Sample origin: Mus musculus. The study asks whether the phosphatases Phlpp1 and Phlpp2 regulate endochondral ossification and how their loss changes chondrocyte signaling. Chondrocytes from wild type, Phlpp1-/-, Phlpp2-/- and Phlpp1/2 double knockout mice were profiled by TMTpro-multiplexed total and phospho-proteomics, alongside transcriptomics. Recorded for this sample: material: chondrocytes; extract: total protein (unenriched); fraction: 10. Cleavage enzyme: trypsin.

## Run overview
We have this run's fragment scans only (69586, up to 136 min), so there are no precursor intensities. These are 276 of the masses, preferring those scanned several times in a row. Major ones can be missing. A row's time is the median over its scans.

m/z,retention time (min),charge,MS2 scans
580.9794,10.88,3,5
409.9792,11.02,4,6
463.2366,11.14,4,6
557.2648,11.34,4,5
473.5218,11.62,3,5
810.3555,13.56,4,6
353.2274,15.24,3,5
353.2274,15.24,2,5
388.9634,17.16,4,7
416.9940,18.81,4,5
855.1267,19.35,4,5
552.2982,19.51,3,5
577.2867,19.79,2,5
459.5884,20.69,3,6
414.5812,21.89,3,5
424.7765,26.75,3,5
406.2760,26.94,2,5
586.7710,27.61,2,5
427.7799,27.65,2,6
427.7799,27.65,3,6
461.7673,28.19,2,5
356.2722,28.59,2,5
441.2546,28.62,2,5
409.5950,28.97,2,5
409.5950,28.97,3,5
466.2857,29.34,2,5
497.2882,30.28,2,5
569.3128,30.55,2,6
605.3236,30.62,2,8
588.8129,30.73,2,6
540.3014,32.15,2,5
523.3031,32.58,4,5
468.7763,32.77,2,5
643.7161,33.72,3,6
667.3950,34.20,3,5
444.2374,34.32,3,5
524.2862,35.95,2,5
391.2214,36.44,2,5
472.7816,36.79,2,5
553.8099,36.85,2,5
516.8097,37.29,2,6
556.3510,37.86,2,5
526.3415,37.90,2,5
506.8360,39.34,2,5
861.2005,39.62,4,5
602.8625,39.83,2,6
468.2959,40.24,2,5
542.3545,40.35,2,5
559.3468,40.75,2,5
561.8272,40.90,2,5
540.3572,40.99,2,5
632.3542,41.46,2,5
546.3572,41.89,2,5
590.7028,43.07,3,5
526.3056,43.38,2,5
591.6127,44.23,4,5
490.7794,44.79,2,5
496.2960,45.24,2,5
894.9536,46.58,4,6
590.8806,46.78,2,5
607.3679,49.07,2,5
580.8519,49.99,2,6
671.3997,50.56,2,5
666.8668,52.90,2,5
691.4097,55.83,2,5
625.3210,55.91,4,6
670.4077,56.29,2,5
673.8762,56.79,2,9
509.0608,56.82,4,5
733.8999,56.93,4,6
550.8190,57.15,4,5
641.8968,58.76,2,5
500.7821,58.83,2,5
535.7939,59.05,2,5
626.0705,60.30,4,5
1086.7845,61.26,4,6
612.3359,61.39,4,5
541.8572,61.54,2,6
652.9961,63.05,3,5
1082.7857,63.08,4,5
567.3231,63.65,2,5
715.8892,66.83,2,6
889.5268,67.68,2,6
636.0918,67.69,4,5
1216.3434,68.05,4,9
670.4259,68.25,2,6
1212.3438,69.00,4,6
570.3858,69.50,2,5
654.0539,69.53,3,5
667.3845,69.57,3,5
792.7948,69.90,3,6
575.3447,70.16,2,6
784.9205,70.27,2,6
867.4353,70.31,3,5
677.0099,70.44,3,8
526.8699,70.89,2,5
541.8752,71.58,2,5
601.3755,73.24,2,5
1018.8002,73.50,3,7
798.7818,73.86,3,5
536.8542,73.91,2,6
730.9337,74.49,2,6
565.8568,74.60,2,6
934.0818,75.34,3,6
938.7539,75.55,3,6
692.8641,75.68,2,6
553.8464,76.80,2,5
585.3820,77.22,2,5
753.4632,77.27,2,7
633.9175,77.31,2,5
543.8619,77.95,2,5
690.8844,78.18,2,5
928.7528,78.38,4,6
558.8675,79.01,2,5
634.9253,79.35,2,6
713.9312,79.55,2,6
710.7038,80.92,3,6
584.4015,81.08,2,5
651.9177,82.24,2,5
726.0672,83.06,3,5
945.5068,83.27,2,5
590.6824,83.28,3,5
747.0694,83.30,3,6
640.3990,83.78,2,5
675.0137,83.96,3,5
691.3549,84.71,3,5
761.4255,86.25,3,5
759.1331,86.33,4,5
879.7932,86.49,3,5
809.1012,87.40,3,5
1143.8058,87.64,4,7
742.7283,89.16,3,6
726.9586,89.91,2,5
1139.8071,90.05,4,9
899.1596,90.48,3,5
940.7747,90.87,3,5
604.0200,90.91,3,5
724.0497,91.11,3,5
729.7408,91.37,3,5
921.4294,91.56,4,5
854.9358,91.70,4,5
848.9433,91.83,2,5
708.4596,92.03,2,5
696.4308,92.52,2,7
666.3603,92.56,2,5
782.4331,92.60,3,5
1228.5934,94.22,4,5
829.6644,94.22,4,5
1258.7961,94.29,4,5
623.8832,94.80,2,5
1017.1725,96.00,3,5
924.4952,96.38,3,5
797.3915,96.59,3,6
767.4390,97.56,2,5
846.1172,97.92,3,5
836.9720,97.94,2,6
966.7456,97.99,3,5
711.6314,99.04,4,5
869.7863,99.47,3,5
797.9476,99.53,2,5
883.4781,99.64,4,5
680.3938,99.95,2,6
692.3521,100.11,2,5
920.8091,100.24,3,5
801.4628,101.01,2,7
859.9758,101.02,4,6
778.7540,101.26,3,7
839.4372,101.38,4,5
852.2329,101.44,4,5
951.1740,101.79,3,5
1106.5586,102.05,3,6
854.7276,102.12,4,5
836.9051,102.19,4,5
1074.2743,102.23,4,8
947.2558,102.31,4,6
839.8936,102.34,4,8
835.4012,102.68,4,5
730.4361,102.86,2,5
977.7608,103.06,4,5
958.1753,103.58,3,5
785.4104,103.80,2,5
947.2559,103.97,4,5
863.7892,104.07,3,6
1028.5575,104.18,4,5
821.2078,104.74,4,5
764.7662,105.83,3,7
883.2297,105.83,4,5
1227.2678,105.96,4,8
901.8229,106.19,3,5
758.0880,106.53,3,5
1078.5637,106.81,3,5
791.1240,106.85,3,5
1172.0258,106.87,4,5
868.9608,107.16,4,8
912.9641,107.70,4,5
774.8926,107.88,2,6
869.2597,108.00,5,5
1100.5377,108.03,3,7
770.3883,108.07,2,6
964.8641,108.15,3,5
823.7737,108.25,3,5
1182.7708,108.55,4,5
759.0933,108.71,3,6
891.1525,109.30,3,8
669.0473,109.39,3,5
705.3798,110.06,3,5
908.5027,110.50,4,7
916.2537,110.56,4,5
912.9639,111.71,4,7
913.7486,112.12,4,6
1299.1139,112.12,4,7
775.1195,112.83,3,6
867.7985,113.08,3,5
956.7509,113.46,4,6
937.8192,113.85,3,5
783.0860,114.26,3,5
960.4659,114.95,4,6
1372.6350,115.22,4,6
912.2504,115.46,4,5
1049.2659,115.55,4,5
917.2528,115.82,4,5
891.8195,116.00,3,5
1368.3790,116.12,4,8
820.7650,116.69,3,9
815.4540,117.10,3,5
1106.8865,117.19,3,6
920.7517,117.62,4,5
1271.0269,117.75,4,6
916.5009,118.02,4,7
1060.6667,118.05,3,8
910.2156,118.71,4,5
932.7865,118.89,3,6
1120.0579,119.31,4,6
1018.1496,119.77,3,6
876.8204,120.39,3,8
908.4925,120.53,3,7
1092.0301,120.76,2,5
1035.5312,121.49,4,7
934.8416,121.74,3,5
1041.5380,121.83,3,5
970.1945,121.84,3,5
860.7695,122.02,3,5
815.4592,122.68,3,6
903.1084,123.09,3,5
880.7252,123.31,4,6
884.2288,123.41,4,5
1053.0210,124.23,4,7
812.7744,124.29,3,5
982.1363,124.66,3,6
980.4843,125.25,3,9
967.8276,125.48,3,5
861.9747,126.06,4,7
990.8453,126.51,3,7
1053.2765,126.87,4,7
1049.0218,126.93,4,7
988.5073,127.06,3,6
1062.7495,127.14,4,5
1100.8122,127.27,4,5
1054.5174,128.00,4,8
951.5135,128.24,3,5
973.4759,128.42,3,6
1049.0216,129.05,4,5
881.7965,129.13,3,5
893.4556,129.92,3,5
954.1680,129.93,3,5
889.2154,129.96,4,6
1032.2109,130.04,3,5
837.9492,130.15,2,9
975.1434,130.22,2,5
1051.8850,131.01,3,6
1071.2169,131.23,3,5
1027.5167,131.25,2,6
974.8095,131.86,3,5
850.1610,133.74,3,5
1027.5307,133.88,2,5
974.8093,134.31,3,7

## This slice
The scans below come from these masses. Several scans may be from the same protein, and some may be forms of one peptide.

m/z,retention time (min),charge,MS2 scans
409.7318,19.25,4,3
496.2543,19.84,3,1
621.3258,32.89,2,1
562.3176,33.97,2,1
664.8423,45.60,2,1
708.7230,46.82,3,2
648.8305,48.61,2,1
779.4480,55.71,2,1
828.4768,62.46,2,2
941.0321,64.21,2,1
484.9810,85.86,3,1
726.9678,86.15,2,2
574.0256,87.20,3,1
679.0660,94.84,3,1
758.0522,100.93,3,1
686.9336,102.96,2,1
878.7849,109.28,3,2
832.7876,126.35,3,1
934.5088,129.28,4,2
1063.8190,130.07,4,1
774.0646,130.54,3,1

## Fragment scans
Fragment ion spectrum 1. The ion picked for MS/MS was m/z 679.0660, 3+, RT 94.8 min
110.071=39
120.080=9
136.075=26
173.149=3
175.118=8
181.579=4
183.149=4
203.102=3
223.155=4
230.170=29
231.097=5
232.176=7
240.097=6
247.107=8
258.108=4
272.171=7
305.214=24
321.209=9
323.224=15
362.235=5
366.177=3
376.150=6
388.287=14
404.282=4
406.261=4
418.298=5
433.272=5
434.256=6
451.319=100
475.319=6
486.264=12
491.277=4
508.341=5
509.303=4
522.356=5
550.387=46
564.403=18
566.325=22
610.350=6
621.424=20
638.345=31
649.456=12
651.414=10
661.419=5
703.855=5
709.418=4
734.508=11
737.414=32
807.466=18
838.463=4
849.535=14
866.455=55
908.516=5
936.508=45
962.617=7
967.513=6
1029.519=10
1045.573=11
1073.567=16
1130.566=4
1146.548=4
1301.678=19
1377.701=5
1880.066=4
Likeliest peptide: [TMTpro]-GFGIQEHIDLGIK[TMTpro]
Est. probability: 99%
Alternative assignments: n/a
From: Large ribosomal subunit protein uL5 (Rpl11, Q9CXW4)
Assigned peaks:
imm H: 110.071
imm F: 120.080
internal QE-H2O: 240.097
internal QE: 258.108
whole tag: 305.214
b1: 362.235
internal HID: 366.177
y1: 451.319
b2: 509.303
y2: 564.403
b3: 566.325
y3: 621.424
y4: 734.508
b5: 807.466
y5: 849.535
a6: 908.516
b6: 936.508
y6: 962.617
a7: 1045.573
b7: 1073.567
b9: 1301.678

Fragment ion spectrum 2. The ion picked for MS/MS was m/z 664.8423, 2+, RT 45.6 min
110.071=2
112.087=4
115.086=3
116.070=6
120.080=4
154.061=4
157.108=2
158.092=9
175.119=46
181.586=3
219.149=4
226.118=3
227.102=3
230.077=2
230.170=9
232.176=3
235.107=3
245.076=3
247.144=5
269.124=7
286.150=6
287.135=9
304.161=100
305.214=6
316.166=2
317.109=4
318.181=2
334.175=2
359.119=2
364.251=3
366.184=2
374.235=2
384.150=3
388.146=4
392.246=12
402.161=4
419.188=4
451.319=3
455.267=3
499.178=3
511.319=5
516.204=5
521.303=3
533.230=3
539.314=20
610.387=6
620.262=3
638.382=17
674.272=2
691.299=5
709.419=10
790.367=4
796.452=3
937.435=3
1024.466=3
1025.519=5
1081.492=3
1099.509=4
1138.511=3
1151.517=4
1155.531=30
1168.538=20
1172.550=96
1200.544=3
Likeliest peptide: [TMTpro]-SFVASNDER
Est. probability: 99%
Alternative assignments: n/a
From: Plexin-B2 (Plxnb2, B2RXS4)
Assigned peaks:
imm R-NH3: 112.087
imm F: 120.080
y1-H2O: 157.108
y1-NH3: 158.092
y1: 175.119
internal FV-CO: 219.149
internal ND: 230.077
internal DE: 245.076
internal FV: 247.144
y2-H2O: 286.150
y2-NH3: 287.135
y2: 304.161
whole tag: 305.214
internal SND: 317.109
internal FVA: 318.181
internal NDE: 359.119
a1: 364.251
internal ASND: 388.146
b1: 392.246
y3-NH3: 402.161
y3: 419.188
a2: 511.319
y4-NH3: 516.204
b2-H2O: 521.303
y4: 533.230
b2: 539.314
a3: 610.387
y5: 620.262
b3: 638.382
y6-NH3: 674.272
y6: 691.299
b4: 709.419
y7: 790.367
b5: 796.452
y8: 937.435
b7: 1025.519

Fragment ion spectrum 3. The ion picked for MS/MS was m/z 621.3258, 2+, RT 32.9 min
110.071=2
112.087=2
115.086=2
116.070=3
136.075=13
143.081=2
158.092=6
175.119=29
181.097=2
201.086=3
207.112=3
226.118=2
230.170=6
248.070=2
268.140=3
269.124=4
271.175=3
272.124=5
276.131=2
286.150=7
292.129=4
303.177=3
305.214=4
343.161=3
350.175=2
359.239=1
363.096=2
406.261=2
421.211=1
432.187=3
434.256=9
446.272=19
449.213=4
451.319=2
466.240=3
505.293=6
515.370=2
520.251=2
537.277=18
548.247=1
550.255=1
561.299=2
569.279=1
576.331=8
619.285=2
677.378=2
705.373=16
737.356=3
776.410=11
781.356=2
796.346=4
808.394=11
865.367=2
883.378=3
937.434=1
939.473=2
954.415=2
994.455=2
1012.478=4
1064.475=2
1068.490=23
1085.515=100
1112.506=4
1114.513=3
Likeliest peptide: [TMTpro]-EAAEAYQR
Est. probability: 99%
Alternative assignments: n/a
From: Superkiller complex protein 3 (Skic3, F8VPK0)
Assigned peaks:
imm R-NH3: 112.087
imm Y: 136.075
y1-NH3: 158.092
y1: 175.119
internal AAE: 272.124
y2-NH3: 286.150
y2: 303.177
whole tag: 305.214
internal AAEA: 343.161
a1: 406.261
b1: 434.256
y3-NH3: 449.213
y3: 466.240
b2: 505.293
y4-NH3: 520.251
y4: 537.277
b3: 576.331
a4: 677.378
b4: 705.373
y6: 737.356
b5: 776.410
y7: 808.394
b6: 939.473
Looks chimeric with: [TMTpro]-ESC[Carbamidomethyl]DSALR, charge 2, m/z 621.31; its peaks: y3 359.239, y4 446.272, y5 561.299, b4 796.346, b5 883.378, b6 954.415

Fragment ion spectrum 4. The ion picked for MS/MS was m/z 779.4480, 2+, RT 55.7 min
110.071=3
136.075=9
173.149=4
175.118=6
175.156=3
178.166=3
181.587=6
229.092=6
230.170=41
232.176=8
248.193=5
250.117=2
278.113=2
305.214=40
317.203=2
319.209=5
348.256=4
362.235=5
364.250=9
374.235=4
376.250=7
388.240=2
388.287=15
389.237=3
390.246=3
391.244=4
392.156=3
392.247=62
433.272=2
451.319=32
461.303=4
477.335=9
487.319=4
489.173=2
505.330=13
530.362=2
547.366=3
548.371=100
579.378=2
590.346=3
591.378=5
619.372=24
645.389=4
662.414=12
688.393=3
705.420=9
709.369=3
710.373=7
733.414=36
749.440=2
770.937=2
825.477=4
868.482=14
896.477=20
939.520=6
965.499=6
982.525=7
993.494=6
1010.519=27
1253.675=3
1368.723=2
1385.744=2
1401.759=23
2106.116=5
Likeliest peptide: [TMTpro]-SINNYNPK[TMTpro]
Est. probability: 99%
Alternative assignments: n/a
From: YTH domain-containing family protein 2 (Ythdf2, Q91YT7)
Assigned peaks:
imm Y: 136.075
internal NN: 229.092
internal NY-CO: 250.117
internal NY: 278.113
whole tag: 305.214
a1: 364.250
internal NNY: 392.156
b1: 392.247
y1: 451.319
a2: 477.335
b2-H2O: 487.319
b2: 505.330
y2-H2O: 530.362
y2: 548.371
a3: 591.378
b3: 619.372
y3-NH3: 645.389
y3: 662.414
a4: 705.420
b4: 733.414
prec-NH3++: 770.937
y4: 825.477
a5: 868.482
b5: 896.477
y5: 939.520
a6: 982.525
b6-NH3: 993.494
b6: 1010.519

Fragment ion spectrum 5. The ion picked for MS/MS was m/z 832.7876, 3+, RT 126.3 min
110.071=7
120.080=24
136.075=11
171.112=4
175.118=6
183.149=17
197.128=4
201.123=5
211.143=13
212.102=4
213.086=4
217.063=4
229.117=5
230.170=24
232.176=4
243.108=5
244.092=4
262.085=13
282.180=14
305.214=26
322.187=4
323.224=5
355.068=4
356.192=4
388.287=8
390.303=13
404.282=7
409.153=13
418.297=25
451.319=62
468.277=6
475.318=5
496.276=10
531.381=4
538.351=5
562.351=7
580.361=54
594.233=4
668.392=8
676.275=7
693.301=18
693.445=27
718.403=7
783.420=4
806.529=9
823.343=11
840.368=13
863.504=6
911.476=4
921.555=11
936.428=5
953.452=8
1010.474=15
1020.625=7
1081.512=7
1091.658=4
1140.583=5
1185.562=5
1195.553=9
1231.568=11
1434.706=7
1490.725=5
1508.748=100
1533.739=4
Likeliest peptide: M[Oxidation]NFANVFIGANPLAVDLLEK[TMTpro]
Est. probability: 99%
Alternative assignments: n/a
From: Mitogen-activated protein kinase 14 (Mapk14, P47811)
Assigned peaks:
imm F: 120.080
internal IG: 171.112
internal PL-CO: 183.149
internal DL-CO: 201.123
internal PL: 211.143
internal NP: 212.102
internal DL: 229.117
internal GAN: 243.108
b2: 262.085
internal PLA: 282.180
whole tag: 305.214
internal IGAN: 356.192
b3: 409.153
y1: 451.319
internal PLAVD: 496.276
y2-H2O: 562.351
y2: 580.361
b5: 594.233
b6-NH3: 676.275
b6: 693.301
y3: 693.445
y4: 806.529
b7-NH3: 823.343
b7: 840.368
y5: 921.555
b8-NH3: 936.428
b8: 953.452
b9: 1010.474
y6: 1020.625
b10: 1081.512
y7: 1091.658
b11: 1195.553

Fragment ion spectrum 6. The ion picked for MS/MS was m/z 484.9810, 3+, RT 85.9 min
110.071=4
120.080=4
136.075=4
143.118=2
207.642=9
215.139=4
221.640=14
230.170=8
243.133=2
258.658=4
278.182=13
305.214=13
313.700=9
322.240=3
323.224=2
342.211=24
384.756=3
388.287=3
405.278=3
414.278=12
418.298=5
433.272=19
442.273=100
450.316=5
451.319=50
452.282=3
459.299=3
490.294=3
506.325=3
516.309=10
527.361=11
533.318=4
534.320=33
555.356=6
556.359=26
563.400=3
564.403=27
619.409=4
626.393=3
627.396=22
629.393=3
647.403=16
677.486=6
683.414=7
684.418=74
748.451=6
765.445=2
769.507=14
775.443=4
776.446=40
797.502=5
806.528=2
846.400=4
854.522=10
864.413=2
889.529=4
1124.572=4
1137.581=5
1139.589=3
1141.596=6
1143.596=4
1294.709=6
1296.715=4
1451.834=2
Likeliest peptide: [TMTpro]-QTLEILK[TMTpro]
Est. probability: 75%
Alternative assignments: [TMTpro]-QTIELLK[TMTpro], probability 20%
From: Prefoldin subunit 3 (Vbp1, P61759) (or a close relative)
Assigned peaks under the best match:
whole tag: 305.214
a1: 405.278
b1: 433.272
y1: 451.319
a2: 506.325
b2-H2O: 516.309
b2: 534.320
y2: 564.403
a3: 619.409
b3-H2O: 629.393
b3: 647.403
y3: 677.486
a4: 748.451
b4: 776.446
y4: 806.528
b5: 889.529

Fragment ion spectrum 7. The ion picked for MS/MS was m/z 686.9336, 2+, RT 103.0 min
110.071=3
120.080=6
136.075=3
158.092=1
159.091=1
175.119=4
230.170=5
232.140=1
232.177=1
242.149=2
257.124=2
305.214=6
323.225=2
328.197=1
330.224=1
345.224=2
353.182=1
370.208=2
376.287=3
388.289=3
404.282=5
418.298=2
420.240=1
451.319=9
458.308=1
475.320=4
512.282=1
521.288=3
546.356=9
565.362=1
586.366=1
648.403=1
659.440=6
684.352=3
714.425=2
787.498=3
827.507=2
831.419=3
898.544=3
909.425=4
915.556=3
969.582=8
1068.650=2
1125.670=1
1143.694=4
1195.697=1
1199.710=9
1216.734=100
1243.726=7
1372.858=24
Likeliest peptide: [TMTpro]-VAAIQQILGR
Est. probability: 99%
Alternative assignments: n/a
From: Superkiller complex protein 3 (Skic3, F8VPK0)
Assigned peaks:
y1-NH3: 158.092
y1: 175.119
y2: 232.140
whole tag: 305.214
y3-NH3: 328.197
y3: 345.224
internal IQQ: 370.208
a1: 376.287
b1: 404.282
y4: 458.308
b2: 475.320
b3: 546.356
y5: 586.366
b4: 659.440
y6: 714.425
b5: 787.498
y7: 827.507
y8: 898.544
b6: 915.556
y9: 969.582
prec: 1372.858

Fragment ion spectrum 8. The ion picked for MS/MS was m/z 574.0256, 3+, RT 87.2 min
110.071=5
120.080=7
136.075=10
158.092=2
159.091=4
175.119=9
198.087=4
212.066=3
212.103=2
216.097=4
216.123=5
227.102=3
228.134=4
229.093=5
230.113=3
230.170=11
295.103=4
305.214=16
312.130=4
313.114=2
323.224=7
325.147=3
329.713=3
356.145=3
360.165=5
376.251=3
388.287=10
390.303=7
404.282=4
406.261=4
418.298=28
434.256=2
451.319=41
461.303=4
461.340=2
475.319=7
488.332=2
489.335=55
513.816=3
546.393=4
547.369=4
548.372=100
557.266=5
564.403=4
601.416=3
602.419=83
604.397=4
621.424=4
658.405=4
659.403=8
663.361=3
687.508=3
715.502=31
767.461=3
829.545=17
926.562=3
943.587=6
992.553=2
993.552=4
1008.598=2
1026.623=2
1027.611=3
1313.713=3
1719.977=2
Likeliest peptide: [TMTpro]-LALLNNTQPK[TMTpro]
Est. probability: 99%
Alternative assignments: n/a
From: Superkiller complex protein 3 (Skic3, F8VPK0)
Assigned peaks:
internal NT-H2O: 198.087
internal TQ-H2O: 212.103
internal NT: 216.097
internal LN: 228.134
internal NN: 229.093
internal TQ: 230.113
whole tag: 305.214
a1: 390.303
b1: 418.298
y1: 451.319
a2: 461.340
b2: 489.335
y2: 548.372
b3: 602.419
y3-NH3: 659.403
a4: 687.508
b4: 715.502
b5: 829.545
b6-NH3: 926.562
b6: 943.587
b7-H2O: 1026.623
b7-NH3: 1027.611

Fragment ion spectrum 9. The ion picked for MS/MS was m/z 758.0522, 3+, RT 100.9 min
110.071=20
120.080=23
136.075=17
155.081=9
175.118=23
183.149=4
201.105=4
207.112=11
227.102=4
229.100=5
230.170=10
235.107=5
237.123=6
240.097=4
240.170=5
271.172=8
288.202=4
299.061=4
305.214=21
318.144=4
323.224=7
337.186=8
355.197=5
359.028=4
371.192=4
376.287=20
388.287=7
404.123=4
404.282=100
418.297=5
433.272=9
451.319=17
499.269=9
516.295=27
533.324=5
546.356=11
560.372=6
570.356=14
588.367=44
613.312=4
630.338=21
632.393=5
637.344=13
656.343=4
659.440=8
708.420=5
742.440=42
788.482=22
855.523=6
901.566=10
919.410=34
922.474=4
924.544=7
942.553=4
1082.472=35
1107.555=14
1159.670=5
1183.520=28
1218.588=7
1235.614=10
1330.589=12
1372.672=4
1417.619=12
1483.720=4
Likeliest peptide: [TMTpro]-VPSPGISFTYC[Carbamidomethyl]ENPMIR
Est. probability: 99%
Alternative assignments: n/a
From: Plexin-B2 (Plxnb2, B2RXS4)
Assigned peaks:
imm F: 120.080
imm Y: 136.075
internal PG: 155.081
y1: 175.118
internal PM-CO: 201.105
internal SF-CO: 207.112
internal PM: 229.100
internal SF: 235.107
y2-NH3: 271.172
y2: 288.202
whole tag: 305.214
internal SPGI: 355.197
y6-H2O++: 371.192
a1: 376.287
internal C[Carbamidomethyl]EN: 404.123
b1: 404.282
y4-NH3: 499.269
y4: 516.295
a3: 560.372
b3-H2O: 570.356
b3: 588.367
y5-NH3: 613.312
y5: 630.338
b5: 742.440
b6: 855.523
y7: 919.410
b7-H2O: 924.544
b7: 942.553
y8: 1082.472
y9: 1183.520
y10: 1330.589
y11: 1417.619
Looks chimeric with: [TMTpro]-QLLELHQGQGLDIYWR, charge 3, m/z 758.42; its peaks: b2 546.356, y4 637.344, b3 659.440, b4 788.482, b5 901.566, y7 922.474, y9 1107.555, y10 1235.614, y11 1372.672

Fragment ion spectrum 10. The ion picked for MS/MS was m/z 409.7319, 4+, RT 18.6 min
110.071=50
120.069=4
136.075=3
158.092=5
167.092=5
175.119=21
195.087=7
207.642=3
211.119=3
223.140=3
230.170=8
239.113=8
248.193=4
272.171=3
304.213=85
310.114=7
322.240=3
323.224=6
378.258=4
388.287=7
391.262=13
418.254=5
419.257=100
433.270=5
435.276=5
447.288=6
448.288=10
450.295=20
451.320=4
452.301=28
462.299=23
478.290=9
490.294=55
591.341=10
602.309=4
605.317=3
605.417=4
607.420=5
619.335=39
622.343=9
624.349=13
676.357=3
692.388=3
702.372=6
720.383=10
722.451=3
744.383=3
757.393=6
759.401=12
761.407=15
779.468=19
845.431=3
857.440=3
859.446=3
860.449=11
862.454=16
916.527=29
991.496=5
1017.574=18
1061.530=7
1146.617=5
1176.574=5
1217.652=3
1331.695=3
Likeliest peptide: [TMTpro]-NAETHGDK[TMTpro]R
Est. probability: 99%
Alternative assignments: n/a
From: Superkiller complex protein 3 (Skic3, F8VPK0)
Assigned peaks:
imm H: 110.071
y1-NH3: 158.092
internal HG-CO: 167.092
y1: 175.119
internal HG: 195.087
internal TH-CO: 211.119
internal TH: 239.113
y2++: 304.213
internal HGD: 310.114
a1: 391.262
b1: 419.257
a2: 462.299
b2: 490.294
a3: 591.341
b3-NH3: 602.309
y2: 607.420
b3: 619.335
a4: 692.388
b4-H2O: 702.372
b4: 720.383
y3: 722.451
y4: 779.468
b5: 857.440
y5: 916.527
y6: 1017.574
y7: 1146.617
y8: 1217.652

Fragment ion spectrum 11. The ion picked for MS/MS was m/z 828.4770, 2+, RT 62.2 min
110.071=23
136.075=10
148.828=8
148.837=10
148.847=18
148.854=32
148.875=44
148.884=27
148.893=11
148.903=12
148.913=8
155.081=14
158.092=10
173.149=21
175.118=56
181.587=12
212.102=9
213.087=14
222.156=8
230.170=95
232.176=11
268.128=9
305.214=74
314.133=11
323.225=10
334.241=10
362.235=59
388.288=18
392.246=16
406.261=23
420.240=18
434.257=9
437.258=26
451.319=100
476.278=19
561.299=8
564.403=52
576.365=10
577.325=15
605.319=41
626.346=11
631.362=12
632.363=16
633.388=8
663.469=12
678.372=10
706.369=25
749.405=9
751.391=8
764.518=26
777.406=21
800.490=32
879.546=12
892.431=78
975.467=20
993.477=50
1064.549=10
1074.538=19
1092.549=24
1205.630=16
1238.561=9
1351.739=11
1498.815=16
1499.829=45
Likeliest peptide: [TMTpro]-GNETADTVLK[TMTpro]
Est. probability: 99%
Alternative assignments: n/a
From: Prefoldin subunit 3 (Vbp1, P61759)
Assigned peaks:
whole tag: 305.214
a1: 334.241
b1: 362.235
y1: 451.319
b2: 476.278
y2: 564.403
a3: 577.325
b3: 605.319
y3: 663.469
a4: 678.372
b4: 706.369
a5: 749.405
y4: 764.518
b5: 777.406
y5: 879.546
b6: 892.431
b7-H2O: 975.467
b7: 993.477
a8: 1064.549
b8-H2O: 1074.538
b8: 1092.549
b9: 1205.630

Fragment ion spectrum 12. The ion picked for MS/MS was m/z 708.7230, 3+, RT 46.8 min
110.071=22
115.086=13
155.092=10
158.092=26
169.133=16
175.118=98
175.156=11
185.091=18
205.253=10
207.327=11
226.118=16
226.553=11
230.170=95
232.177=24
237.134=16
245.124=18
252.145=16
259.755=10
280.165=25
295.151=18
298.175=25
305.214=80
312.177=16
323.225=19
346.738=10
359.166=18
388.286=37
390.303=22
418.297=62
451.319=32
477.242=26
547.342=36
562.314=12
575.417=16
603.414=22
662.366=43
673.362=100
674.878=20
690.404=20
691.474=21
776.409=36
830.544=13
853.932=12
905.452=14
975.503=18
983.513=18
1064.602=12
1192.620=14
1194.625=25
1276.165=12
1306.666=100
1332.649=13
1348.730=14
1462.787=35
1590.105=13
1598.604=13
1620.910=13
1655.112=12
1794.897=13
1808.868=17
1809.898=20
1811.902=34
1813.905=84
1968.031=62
Likeliest peptide: [TMTpro]-LEN[Deamidated]NENK[TMTpro]PVTNSR
Est. probability: 95%
Alternative assignments: n/a
From: YTH domain-containing family protein 2 (Ythdf2, Q91YT7)
Assigned peaks:
y1-NH3: 158.092
y1: 175.118
y2-NH3: 245.124
internal PVT-H2O: 280.165
internal PVT: 298.175
whole tag: 305.214
y3-NH3: 359.166
a1: 390.303
b1: 418.297
y4: 477.242
b2: 547.342
b3: 662.366
y6: 673.362
y9++: 674.878
b4: 776.409
y12++: 853.932
b5: 905.452
y10: 1462.787

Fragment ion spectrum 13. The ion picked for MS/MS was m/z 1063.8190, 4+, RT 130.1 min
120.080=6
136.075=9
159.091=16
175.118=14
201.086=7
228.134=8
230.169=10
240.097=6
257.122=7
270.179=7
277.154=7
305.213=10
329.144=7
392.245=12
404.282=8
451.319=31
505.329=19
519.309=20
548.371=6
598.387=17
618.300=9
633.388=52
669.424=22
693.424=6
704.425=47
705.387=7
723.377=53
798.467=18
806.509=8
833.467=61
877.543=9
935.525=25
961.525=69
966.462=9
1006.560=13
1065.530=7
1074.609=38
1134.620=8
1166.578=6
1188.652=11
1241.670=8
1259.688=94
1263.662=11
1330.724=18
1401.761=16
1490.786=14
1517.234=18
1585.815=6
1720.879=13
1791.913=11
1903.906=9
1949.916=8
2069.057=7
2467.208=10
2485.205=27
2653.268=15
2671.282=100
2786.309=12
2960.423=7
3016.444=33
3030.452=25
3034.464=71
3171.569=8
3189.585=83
Likeliest peptide: [TMTpro]-SIQAEQINAAAWTNLGVLYLATENIEQAHEAFK[TMTpro]
Est. probability: 99%
Alternative assignments: n/a
From: Superkiller complex protein 3 (Skic3, F8VPK0)
Assigned peaks:
imm F: 120.080
imm Y: 136.075
imm W: 159.091
internal AE: 201.086
internal IN: 228.134
internal NAA: 257.122
internal LGV: 270.179
internal LY: 277.154
whole tag: 305.213
internal QAE: 329.144
b1: 392.245
y1: 451.319
b2: 505.329
y2: 598.387
b3: 633.388
y3: 669.424
b4: 704.425
y4: 798.467
b5: 833.467
y5: 935.525
b6: 961.525
y6: 1006.560
b7: 1074.609
y7: 1134.620
b8: 1188.652
b9-H2O: 1241.670
b9: 1259.688
y8: 1263.662
b10: 1330.724
b11: 1401.761
y10: 1490.786
y12: 1720.879
y13: 1791.913

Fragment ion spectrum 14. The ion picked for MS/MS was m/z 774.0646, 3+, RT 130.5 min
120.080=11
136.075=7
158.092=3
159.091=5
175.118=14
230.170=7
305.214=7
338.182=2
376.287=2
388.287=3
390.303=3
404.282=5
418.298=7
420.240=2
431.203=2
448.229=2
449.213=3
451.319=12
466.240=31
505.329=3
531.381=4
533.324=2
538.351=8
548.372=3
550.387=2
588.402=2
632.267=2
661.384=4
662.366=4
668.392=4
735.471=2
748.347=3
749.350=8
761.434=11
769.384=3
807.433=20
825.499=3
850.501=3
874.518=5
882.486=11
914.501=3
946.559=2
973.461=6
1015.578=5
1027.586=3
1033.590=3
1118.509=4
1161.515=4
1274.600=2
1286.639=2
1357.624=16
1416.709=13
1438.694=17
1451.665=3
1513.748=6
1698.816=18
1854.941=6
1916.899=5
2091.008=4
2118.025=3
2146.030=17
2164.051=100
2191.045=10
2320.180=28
Likeliest peptide: [TMTpro]-VTYVDFLAYDILDQYR + a sodium ion in place of a proton (+21.982 Da) (site open)
Est. probability: 90%
Alternative assignments: n/a
From: Glutathione S-transferase Mu 1 (Gstm1, P10649) (or a close relative)
Assigned peaks:
imm F: 120.080
imm Y: 136.075
y1-NH3: 158.092
y1: 175.118
whole tag: 305.214
y2: 338.182
a1: 376.287
b1: 404.282
y3-H2O: 448.229
y3-NH3: 449.213
y3: 466.240
b2: 505.329
b3: 668.392
y6: 807.433
y11: 1416.709
b10: 1513.748
b13: 1854.941
y15: 1916.899
prec: 2320.180

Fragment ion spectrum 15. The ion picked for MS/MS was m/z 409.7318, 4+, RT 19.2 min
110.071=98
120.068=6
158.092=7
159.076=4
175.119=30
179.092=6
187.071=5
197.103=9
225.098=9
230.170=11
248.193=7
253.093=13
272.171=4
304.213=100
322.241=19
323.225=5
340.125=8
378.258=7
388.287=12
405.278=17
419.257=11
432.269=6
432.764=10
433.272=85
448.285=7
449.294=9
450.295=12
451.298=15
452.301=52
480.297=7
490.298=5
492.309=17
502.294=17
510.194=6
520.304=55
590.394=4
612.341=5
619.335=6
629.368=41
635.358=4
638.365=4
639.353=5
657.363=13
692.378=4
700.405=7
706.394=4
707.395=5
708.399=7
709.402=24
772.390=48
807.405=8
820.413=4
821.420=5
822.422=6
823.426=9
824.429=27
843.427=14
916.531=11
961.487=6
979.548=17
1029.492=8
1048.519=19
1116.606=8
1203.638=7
Same precursor as scan 10. The peaks in common include scan 10's b1, b2, b3, y1, y2++ and y5.
Likeliest peptide: [TMTpro]-NAETHGDK[TMTpro]R
Est. probability: 99%
Alternative assignments: n/a
From: Superkiller complex protein 3 (Skic3, F8VPK0)
Assigned peaks:
imm H: 110.071
y1-NH3: 158.092
y1: 175.119
y2++: 304.213
b1: 419.257
b2: 490.298
y2-NH3: 590.394
b3: 619.335
y5: 916.531
b7: 1029.492

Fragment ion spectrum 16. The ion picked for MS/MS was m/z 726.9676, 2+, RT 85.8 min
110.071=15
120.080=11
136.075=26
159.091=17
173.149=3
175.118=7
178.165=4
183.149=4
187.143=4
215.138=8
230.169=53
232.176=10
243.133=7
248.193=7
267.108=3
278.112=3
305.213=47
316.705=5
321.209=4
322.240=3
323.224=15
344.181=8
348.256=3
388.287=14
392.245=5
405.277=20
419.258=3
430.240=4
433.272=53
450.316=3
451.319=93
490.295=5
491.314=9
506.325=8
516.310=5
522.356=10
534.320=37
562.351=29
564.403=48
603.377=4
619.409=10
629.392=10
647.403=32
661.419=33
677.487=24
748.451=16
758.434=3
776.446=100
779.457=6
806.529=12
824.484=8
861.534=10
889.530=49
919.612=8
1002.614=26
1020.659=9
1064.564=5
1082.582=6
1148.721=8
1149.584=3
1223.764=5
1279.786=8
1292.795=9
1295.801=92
Likeliest peptide: [TMTpro]-QTLEILK[TMTpro]
Est. probability: 75%
Alternative assignments: [TMTpro]-QTIELLK[TMTpro], probability 20%
From: Prefoldin subunit 3 (Vbp1, P61759) (or a close relative)
Assigned peaks under the best match:
internal TL-CO: 187.143
internal TL: 215.138
internal LE: 243.133
whole tag: 305.213
internal TLE: 344.181
a1: 405.277
b1: 433.272
y1: 451.319
a2: 506.325
b2-H2O: 516.310
b2: 534.320
y2: 564.403
a3: 619.409
b3-H2O: 629.392
b3: 647.403
y3: 677.487
a4: 748.451
b4-H2O: 758.434
b4: 776.446
y4: 806.529
a5: 861.534
b5: 889.530
y5: 919.612
b6: 1002.614
y6: 1020.659

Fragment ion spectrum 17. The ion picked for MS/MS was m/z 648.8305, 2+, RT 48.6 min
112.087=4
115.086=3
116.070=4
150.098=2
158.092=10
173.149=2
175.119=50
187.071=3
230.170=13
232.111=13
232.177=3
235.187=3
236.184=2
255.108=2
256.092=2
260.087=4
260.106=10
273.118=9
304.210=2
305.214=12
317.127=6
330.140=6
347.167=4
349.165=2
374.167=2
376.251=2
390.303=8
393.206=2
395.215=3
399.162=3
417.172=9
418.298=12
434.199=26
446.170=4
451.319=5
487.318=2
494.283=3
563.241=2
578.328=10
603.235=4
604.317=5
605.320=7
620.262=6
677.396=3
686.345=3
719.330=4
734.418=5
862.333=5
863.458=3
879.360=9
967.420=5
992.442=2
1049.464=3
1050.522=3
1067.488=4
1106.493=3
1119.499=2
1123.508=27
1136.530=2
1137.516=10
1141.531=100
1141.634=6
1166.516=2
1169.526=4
Likeliest peptide: [TMTpro]-IC[Carbamidomethyl]VGESGDR
Est. probability: 99%
Alternative assignments: n/a
From: Large ribosomal subunit protein uL5 (Rpl11, Q9CXW4)
Assigned peaks:
imm R-NH3: 112.087
y1-NH3: 158.092
y1: 175.119
internal SGD: 260.087
y2-NH3: 273.118
whole tag: 305.214
internal C[Carbamidomethyl]VG: 317.127
y3-NH3: 330.140
y3: 347.167
a1: 390.303
y4-NH3: 417.172
b1: 418.298
y4: 434.199
internal C[Carbamidomethyl]VGE: 446.170
y5: 563.241
b2: 578.328
y6-NH3: 603.235
y6: 620.262
b3: 677.396
y7: 719.330
b4: 734.418
y8-NH3: 862.333
b5: 863.458
y8: 879.360

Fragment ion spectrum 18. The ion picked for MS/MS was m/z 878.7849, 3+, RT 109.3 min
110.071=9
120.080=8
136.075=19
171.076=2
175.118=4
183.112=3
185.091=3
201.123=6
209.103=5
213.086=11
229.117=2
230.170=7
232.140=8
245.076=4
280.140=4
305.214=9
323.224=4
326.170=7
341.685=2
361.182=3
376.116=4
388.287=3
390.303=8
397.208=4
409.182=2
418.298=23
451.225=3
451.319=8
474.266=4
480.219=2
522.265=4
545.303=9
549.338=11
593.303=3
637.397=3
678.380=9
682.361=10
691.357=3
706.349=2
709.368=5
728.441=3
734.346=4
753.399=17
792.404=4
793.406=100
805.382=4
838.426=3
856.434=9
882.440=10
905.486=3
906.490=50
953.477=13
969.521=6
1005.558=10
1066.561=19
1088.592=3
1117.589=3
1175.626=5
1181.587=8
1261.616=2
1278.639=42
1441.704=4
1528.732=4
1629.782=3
Likeliest peptide: [TMTpro]-IMEDLVTSYPDLAEAHALEGR
Est. probability: 99%
Alternative assignments: n/a
From: Superkiller complex protein 3 (Skic3, F8VPK0)
Assigned peaks:
imm H: 110.071
imm Y: 136.075
y1: 175.118
internal VT-H2O: 183.112
internal PD-CO: 185.091
internal VT: 201.123
internal AH: 209.103
internal PD: 213.086
internal DL: 229.117
y2: 232.140
internal ED: 245.076
internal AHA: 280.140
whole tag: 305.214
internal PDL: 326.170
y6++: 341.685
y3: 361.182
internal MED: 376.116
a1: 390.303
internal PDLA: 397.208
internal AEAH: 409.182
b1: 418.298
y4: 474.266
y5: 545.303
b2: 549.338
b3: 678.380
y6: 682.361
y7: 753.399
b4: 793.406
y8: 882.440
b5: 906.490
y9: 953.477
b6: 1005.558
y10: 1066.561
b7-H2O: 1088.592
b8-H2O: 1175.626
y11: 1181.587
y12-NH3: 1261.616
y12: 1278.639
y13: 1441.704
y14: 1528.732
y15: 1629.782

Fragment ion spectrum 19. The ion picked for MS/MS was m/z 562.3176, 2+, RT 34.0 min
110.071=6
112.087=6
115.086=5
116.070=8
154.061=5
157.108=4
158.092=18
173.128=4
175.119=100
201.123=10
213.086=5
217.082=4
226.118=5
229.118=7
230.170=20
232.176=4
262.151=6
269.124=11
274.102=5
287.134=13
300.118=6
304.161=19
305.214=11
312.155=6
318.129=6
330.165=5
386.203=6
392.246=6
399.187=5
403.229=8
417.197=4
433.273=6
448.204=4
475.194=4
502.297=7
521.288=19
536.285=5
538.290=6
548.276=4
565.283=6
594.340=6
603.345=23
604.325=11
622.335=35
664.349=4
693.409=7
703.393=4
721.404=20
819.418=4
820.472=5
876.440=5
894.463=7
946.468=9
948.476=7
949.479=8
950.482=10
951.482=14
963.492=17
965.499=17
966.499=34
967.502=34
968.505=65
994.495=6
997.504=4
Likeliest peptide: [TMTpro]-SETVVER
Est. probability: 99%
Alternative assignments: n/a
From: Plexin-B2 (Plxnb2, B2RXS4)
Assigned peaks:
imm R-NH3: 112.087
y1-H2O: 157.108
y1-NH3: 158.092
internal TV-CO: 173.128
y1: 175.119
internal TV: 201.123
internal VE: 229.118
y2-NH3: 287.134
y2: 304.161
whole tag: 305.214
internal ETV-H2O: 312.155
internal ETV: 330.165
y3-NH3: 386.203
b1: 392.246
y3: 403.229
y4: 502.297
b2: 521.288
a3: 594.340
y5: 603.345
b3-H2O: 604.325
b3: 622.335
a4: 693.409
b4-H2O: 703.393
b4: 721.404
b5: 820.472

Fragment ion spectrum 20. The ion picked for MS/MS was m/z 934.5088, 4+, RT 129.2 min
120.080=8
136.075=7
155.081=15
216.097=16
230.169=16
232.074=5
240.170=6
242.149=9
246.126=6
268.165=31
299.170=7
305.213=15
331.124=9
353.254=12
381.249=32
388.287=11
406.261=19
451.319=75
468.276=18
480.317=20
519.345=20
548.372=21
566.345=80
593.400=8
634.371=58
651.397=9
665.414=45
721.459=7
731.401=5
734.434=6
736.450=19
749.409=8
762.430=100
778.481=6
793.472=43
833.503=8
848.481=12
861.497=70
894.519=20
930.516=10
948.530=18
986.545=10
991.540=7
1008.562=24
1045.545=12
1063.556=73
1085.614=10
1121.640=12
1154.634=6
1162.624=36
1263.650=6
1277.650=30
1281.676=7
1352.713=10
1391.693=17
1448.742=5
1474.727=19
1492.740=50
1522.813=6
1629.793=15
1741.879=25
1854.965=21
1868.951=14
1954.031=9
Likeliest peptide: [TMTpro]-TLDQVSDVDNTPGLLVLQGLAC[Carbamidomethyl]LNTGAVDK[TMTpro]
Est. probability: 99%
Alternative assignments: n/a
From: Superkiller complex protein 3 (Skic3, F8VPK0)
Assigned peaks:
internal PG: 155.081
internal NT: 216.097
internal AC[Carbamidomethyl]: 232.074
internal LQ: 242.149
internal PGL: 268.165
internal LQG: 299.170
whole tag: 305.213
internal DNT: 331.124
internal PGLL: 381.249
b1: 406.261
y1: 451.319
internal PGLLV: 480.317
b2: 519.345
y2: 566.345
internal PGLLVL: 593.400
b3: 634.371
y3: 665.414
a4: 734.434
y4: 736.450
b4: 762.430
y5: 793.472
a5: 833.503
b5: 861.497
y6: 894.519
b6-H2O: 930.516
b6: 948.530
y7-NH3: 991.540
y7: 1008.562
b7-H2O: 1045.545
b7: 1063.556
y8: 1121.640
b8: 1162.624
b9: 1277.650
y9: 1281.676
y10: 1352.713
b10: 1391.693
b11-H2O: 1474.727
b11: 1492.740
y12: 1522.813
b13-NH3: 1629.793
b14-H2O: 1741.879
b15-H2O: 1854.965
b16-H2O: 1954.031

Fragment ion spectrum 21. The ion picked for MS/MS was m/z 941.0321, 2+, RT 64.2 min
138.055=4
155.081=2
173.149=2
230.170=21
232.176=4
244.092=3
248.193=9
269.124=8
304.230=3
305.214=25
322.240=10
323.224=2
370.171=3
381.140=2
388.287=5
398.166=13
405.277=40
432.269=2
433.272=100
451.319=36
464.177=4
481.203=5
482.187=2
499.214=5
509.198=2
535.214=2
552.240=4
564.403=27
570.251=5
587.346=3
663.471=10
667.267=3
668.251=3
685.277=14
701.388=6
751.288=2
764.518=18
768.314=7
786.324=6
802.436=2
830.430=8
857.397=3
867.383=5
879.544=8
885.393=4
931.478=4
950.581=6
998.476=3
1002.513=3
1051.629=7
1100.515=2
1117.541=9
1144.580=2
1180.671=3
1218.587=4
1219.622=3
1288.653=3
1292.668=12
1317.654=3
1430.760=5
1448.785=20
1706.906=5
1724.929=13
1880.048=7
Compared with scan 11, the neutral mass is about 225.11 Da heavier. Recurring here: that scan's y1, y2, y3, y4 and y5. Shifted by that mass: scan 11's b1 to 587.346 (b3 here), b2 to 701.388 (b4 here), b3 to 830.430 (b5 here), b4 to 931.478 (b6 here), b5 to 1002.513 (b7 here).
Likeliest peptide: [TMTpro]-QPGNETADTVLK[TMTpro]
Est. probability: 99%
Alternative assignments: n/a
From: Prefoldin subunit 3 (Vbp1, P61759)
Assigned peaks:
internal PG: 155.081
internal NE: 244.092
internal PGN: 269.124
whole tag: 305.214
internal PGNE: 398.166
a1: 405.277
b1: 433.272
y1: 451.319
internal PGNET: 499.214
y2: 564.403
internal PGNETA: 570.251
b3: 587.346
y3: 663.471
b4: 701.388
y4: 764.518
a5: 802.436
b5: 830.430
y5: 879.544
b6: 931.478
y6: 950.581
b7: 1002.513
y7: 1051.629
b8-NH3: 1100.515
b8: 1117.541
y8: 1180.671
b9: 1218.587
b10: 1317.654
y11: 1448.785

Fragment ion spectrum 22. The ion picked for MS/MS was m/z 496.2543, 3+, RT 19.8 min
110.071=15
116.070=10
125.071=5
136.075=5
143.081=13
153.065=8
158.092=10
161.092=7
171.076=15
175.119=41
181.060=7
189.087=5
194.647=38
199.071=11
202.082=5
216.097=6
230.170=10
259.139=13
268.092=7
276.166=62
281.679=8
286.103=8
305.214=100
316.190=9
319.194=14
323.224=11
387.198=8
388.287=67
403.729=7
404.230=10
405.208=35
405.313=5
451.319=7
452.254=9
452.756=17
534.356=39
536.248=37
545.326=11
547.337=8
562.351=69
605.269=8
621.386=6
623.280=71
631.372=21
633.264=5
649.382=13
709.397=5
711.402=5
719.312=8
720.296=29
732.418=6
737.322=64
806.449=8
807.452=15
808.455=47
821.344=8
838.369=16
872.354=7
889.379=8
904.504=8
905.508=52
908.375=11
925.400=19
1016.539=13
Likeliest peptide: [TMTpro]-KESTNSMETR
Est. probability: 55%
Alternative assignments: K[TMTpro]ESTNSMETR, probability 40%
From: Prefoldin subunit 3 (Vbp1, P61759)
Assigned peaks under the best match:
y1-NH3: 158.092
internal ST-CO: 161.092
internal ST-H2O: 171.076
y1: 175.119
internal ST: 189.087
internal NS: 202.082
internal TN: 216.097
y2-NH3: 259.139
y2: 276.166
b2++: 281.679
whole tag: 305.214
b3-H2O++: 316.190
y3-H2O: 387.198
y3: 405.208
a1: 405.313
a2: 534.356
y4: 536.248
b2-NH3: 545.326
b2: 562.351
y5-H2O: 605.269
a3: 621.386
y5: 623.280
b3-H2O: 631.372
b3: 649.382
y6-H2O: 719.312
y6-NH3: 720.296
b4-H2O: 732.418
y6: 737.322
y7-NH3: 821.344
y7: 838.369
y8-NH3: 908.375
y8: 925.400

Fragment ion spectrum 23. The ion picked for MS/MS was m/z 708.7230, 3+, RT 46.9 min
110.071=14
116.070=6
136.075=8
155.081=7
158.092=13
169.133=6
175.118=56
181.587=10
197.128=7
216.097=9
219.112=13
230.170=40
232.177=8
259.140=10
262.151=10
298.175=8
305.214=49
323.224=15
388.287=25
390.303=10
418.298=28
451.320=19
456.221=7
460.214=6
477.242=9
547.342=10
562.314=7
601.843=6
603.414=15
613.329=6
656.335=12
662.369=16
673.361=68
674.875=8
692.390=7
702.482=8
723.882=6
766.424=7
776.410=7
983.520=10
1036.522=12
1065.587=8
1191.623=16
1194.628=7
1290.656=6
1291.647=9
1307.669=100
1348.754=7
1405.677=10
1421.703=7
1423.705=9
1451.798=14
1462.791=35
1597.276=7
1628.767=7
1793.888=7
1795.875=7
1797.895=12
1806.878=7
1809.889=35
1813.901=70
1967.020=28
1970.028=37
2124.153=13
The same precursor as scan 12 and at about the same time. The peaks in common include that scan's b2, b3, b4, y1, y4, y6, y9++ and y10.
Likeliest peptide: [TMTpro]-LEN[Deamidated]NENK[TMTpro]PVTNSR
Est. probability: 99%
Alternative assignments: n/a
From: YTH domain-containing family protein 2 (Ythdf2, Q91YT7)
Assigned peaks:
y1-NH3: 158.092
y1: 175.118
y2: 262.151
internal PVT: 298.175
whole tag: 305.214
a1: 390.303
b1: 418.298
y4-NH3: 460.214
y4: 477.242
b2: 547.342
y8-NH3++: 601.843
y6-NH3: 656.335
b3: 662.369
y6: 673.361
y9++: 674.875
b4: 776.410
y9: 1348.754
b7: 1451.798
y10: 1462.791
prec: 2124.153

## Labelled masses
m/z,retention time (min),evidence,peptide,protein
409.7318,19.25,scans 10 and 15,[TMTpro]-NAETHGDK[TMTpro]R,Skic3
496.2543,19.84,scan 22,[TMTpro]-KESTNSMETR (site uncertain),Vbp1
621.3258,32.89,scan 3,[TMTpro]-EAAEAYQR,Skic3
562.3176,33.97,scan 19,[TMTpro]-SETVVER,Plxnb2
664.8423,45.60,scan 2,[TMTpro]-SFVASNDER,Plxnb2
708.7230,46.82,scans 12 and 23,[TMTpro]-LEN[Deamidated]NENK[TMTpro]PVTNSR,Ythdf2
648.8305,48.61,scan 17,[TMTpro]-IC[Carbamidomethyl]VGESGDR,Rpl11
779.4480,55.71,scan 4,[TMTpro]-SINNYNPK[TMTpro],Ythdf2
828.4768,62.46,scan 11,[TMTpro]-GNETADTVLK[TMTpro],Vbp1
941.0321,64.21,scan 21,[TMTpro]-QPGNETADTVLK[TMTpro],Vbp1
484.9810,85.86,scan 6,[TMTpro]-QTLEILK[TMTpro] (I or L uncertain),Vbp1 (or a close relative)
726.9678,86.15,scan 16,[TMTpro]-QTLEILK[TMTpro] (I or L uncertain),Vbp1 (or a close relative)
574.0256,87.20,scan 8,[TMTpro]-LALLNNTQPK[TMTpro],Skic3
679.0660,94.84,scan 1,[TMTpro]-GFGIQEHIDLGIK[TMTpro],Rpl11
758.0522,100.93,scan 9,[TMTpro]-VPSPGISFTYC[Carbamidomethyl]ENPMIR,Plxnb2
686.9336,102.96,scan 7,[TMTpro]-VAAIQQILGR,Skic3
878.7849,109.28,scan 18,[TMTpro]-IMEDLVTSYPDLAEAHALEGR,Skic3
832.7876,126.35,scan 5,M[Oxidation]NFANVFIGANPLAVDLLEK[TMTpro],Mapk14
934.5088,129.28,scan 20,[TMTpro]-TLDQVSDVDNTPGLLVLQGLAC[Carbamidomethyl]LNTGAVDK[TMTpro],Skic3
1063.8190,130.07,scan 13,[TMTpro]-SIQAEQINAAAWTNLGVLYLATENIEQAHEAFK[TMTpro],Skic3
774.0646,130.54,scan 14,[TMTpro]-VTYVDFLAYDILDQYR + a sodium ion in place of a proton (+21.982 Da) (site open),Gstm1 (or a close relative)

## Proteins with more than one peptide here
- Scans 1 and 17: 2 peptides of Large ribosomal subunit protein uL5 (Rpl11, Q9CXW4). These scans cover residues 24-32 and 106-118 of its 178 residues.
- Scans 2, 9 and 19: 3 peptides of Plexin-B2 (Plxnb2, B2RXS4). These scans cover residues 142-150, 973-989 and 1397-1403 of its 1842 residues.
- Scans 3, 7, 8, 10, 13, 15, 18 and 20: 7 peptides of Superkiller complex protein 3 (Skic3, F8VPK0). These scans cover residues 375-404, 408-428, 638-647, 853-885, 998-1005, 1285-1294 and 1544-1552 of its 1563 residues.
- Scans 4, 12 and 23: 2 peptides of YTH domain-containing family protein 2 (Ythdf2, Q91YT7). These scans cover residues 394-401 and 515-527 of its 579 residues.
- Scans 6, 11, 16, 21 and 22: 4 peptides of Prefoldin subunit 3 (Vbp1, P61759). These scans cover residues 39-50, 82-88 and 94-103 of its 196 residues. 1 of the peptides could also come from a close relative.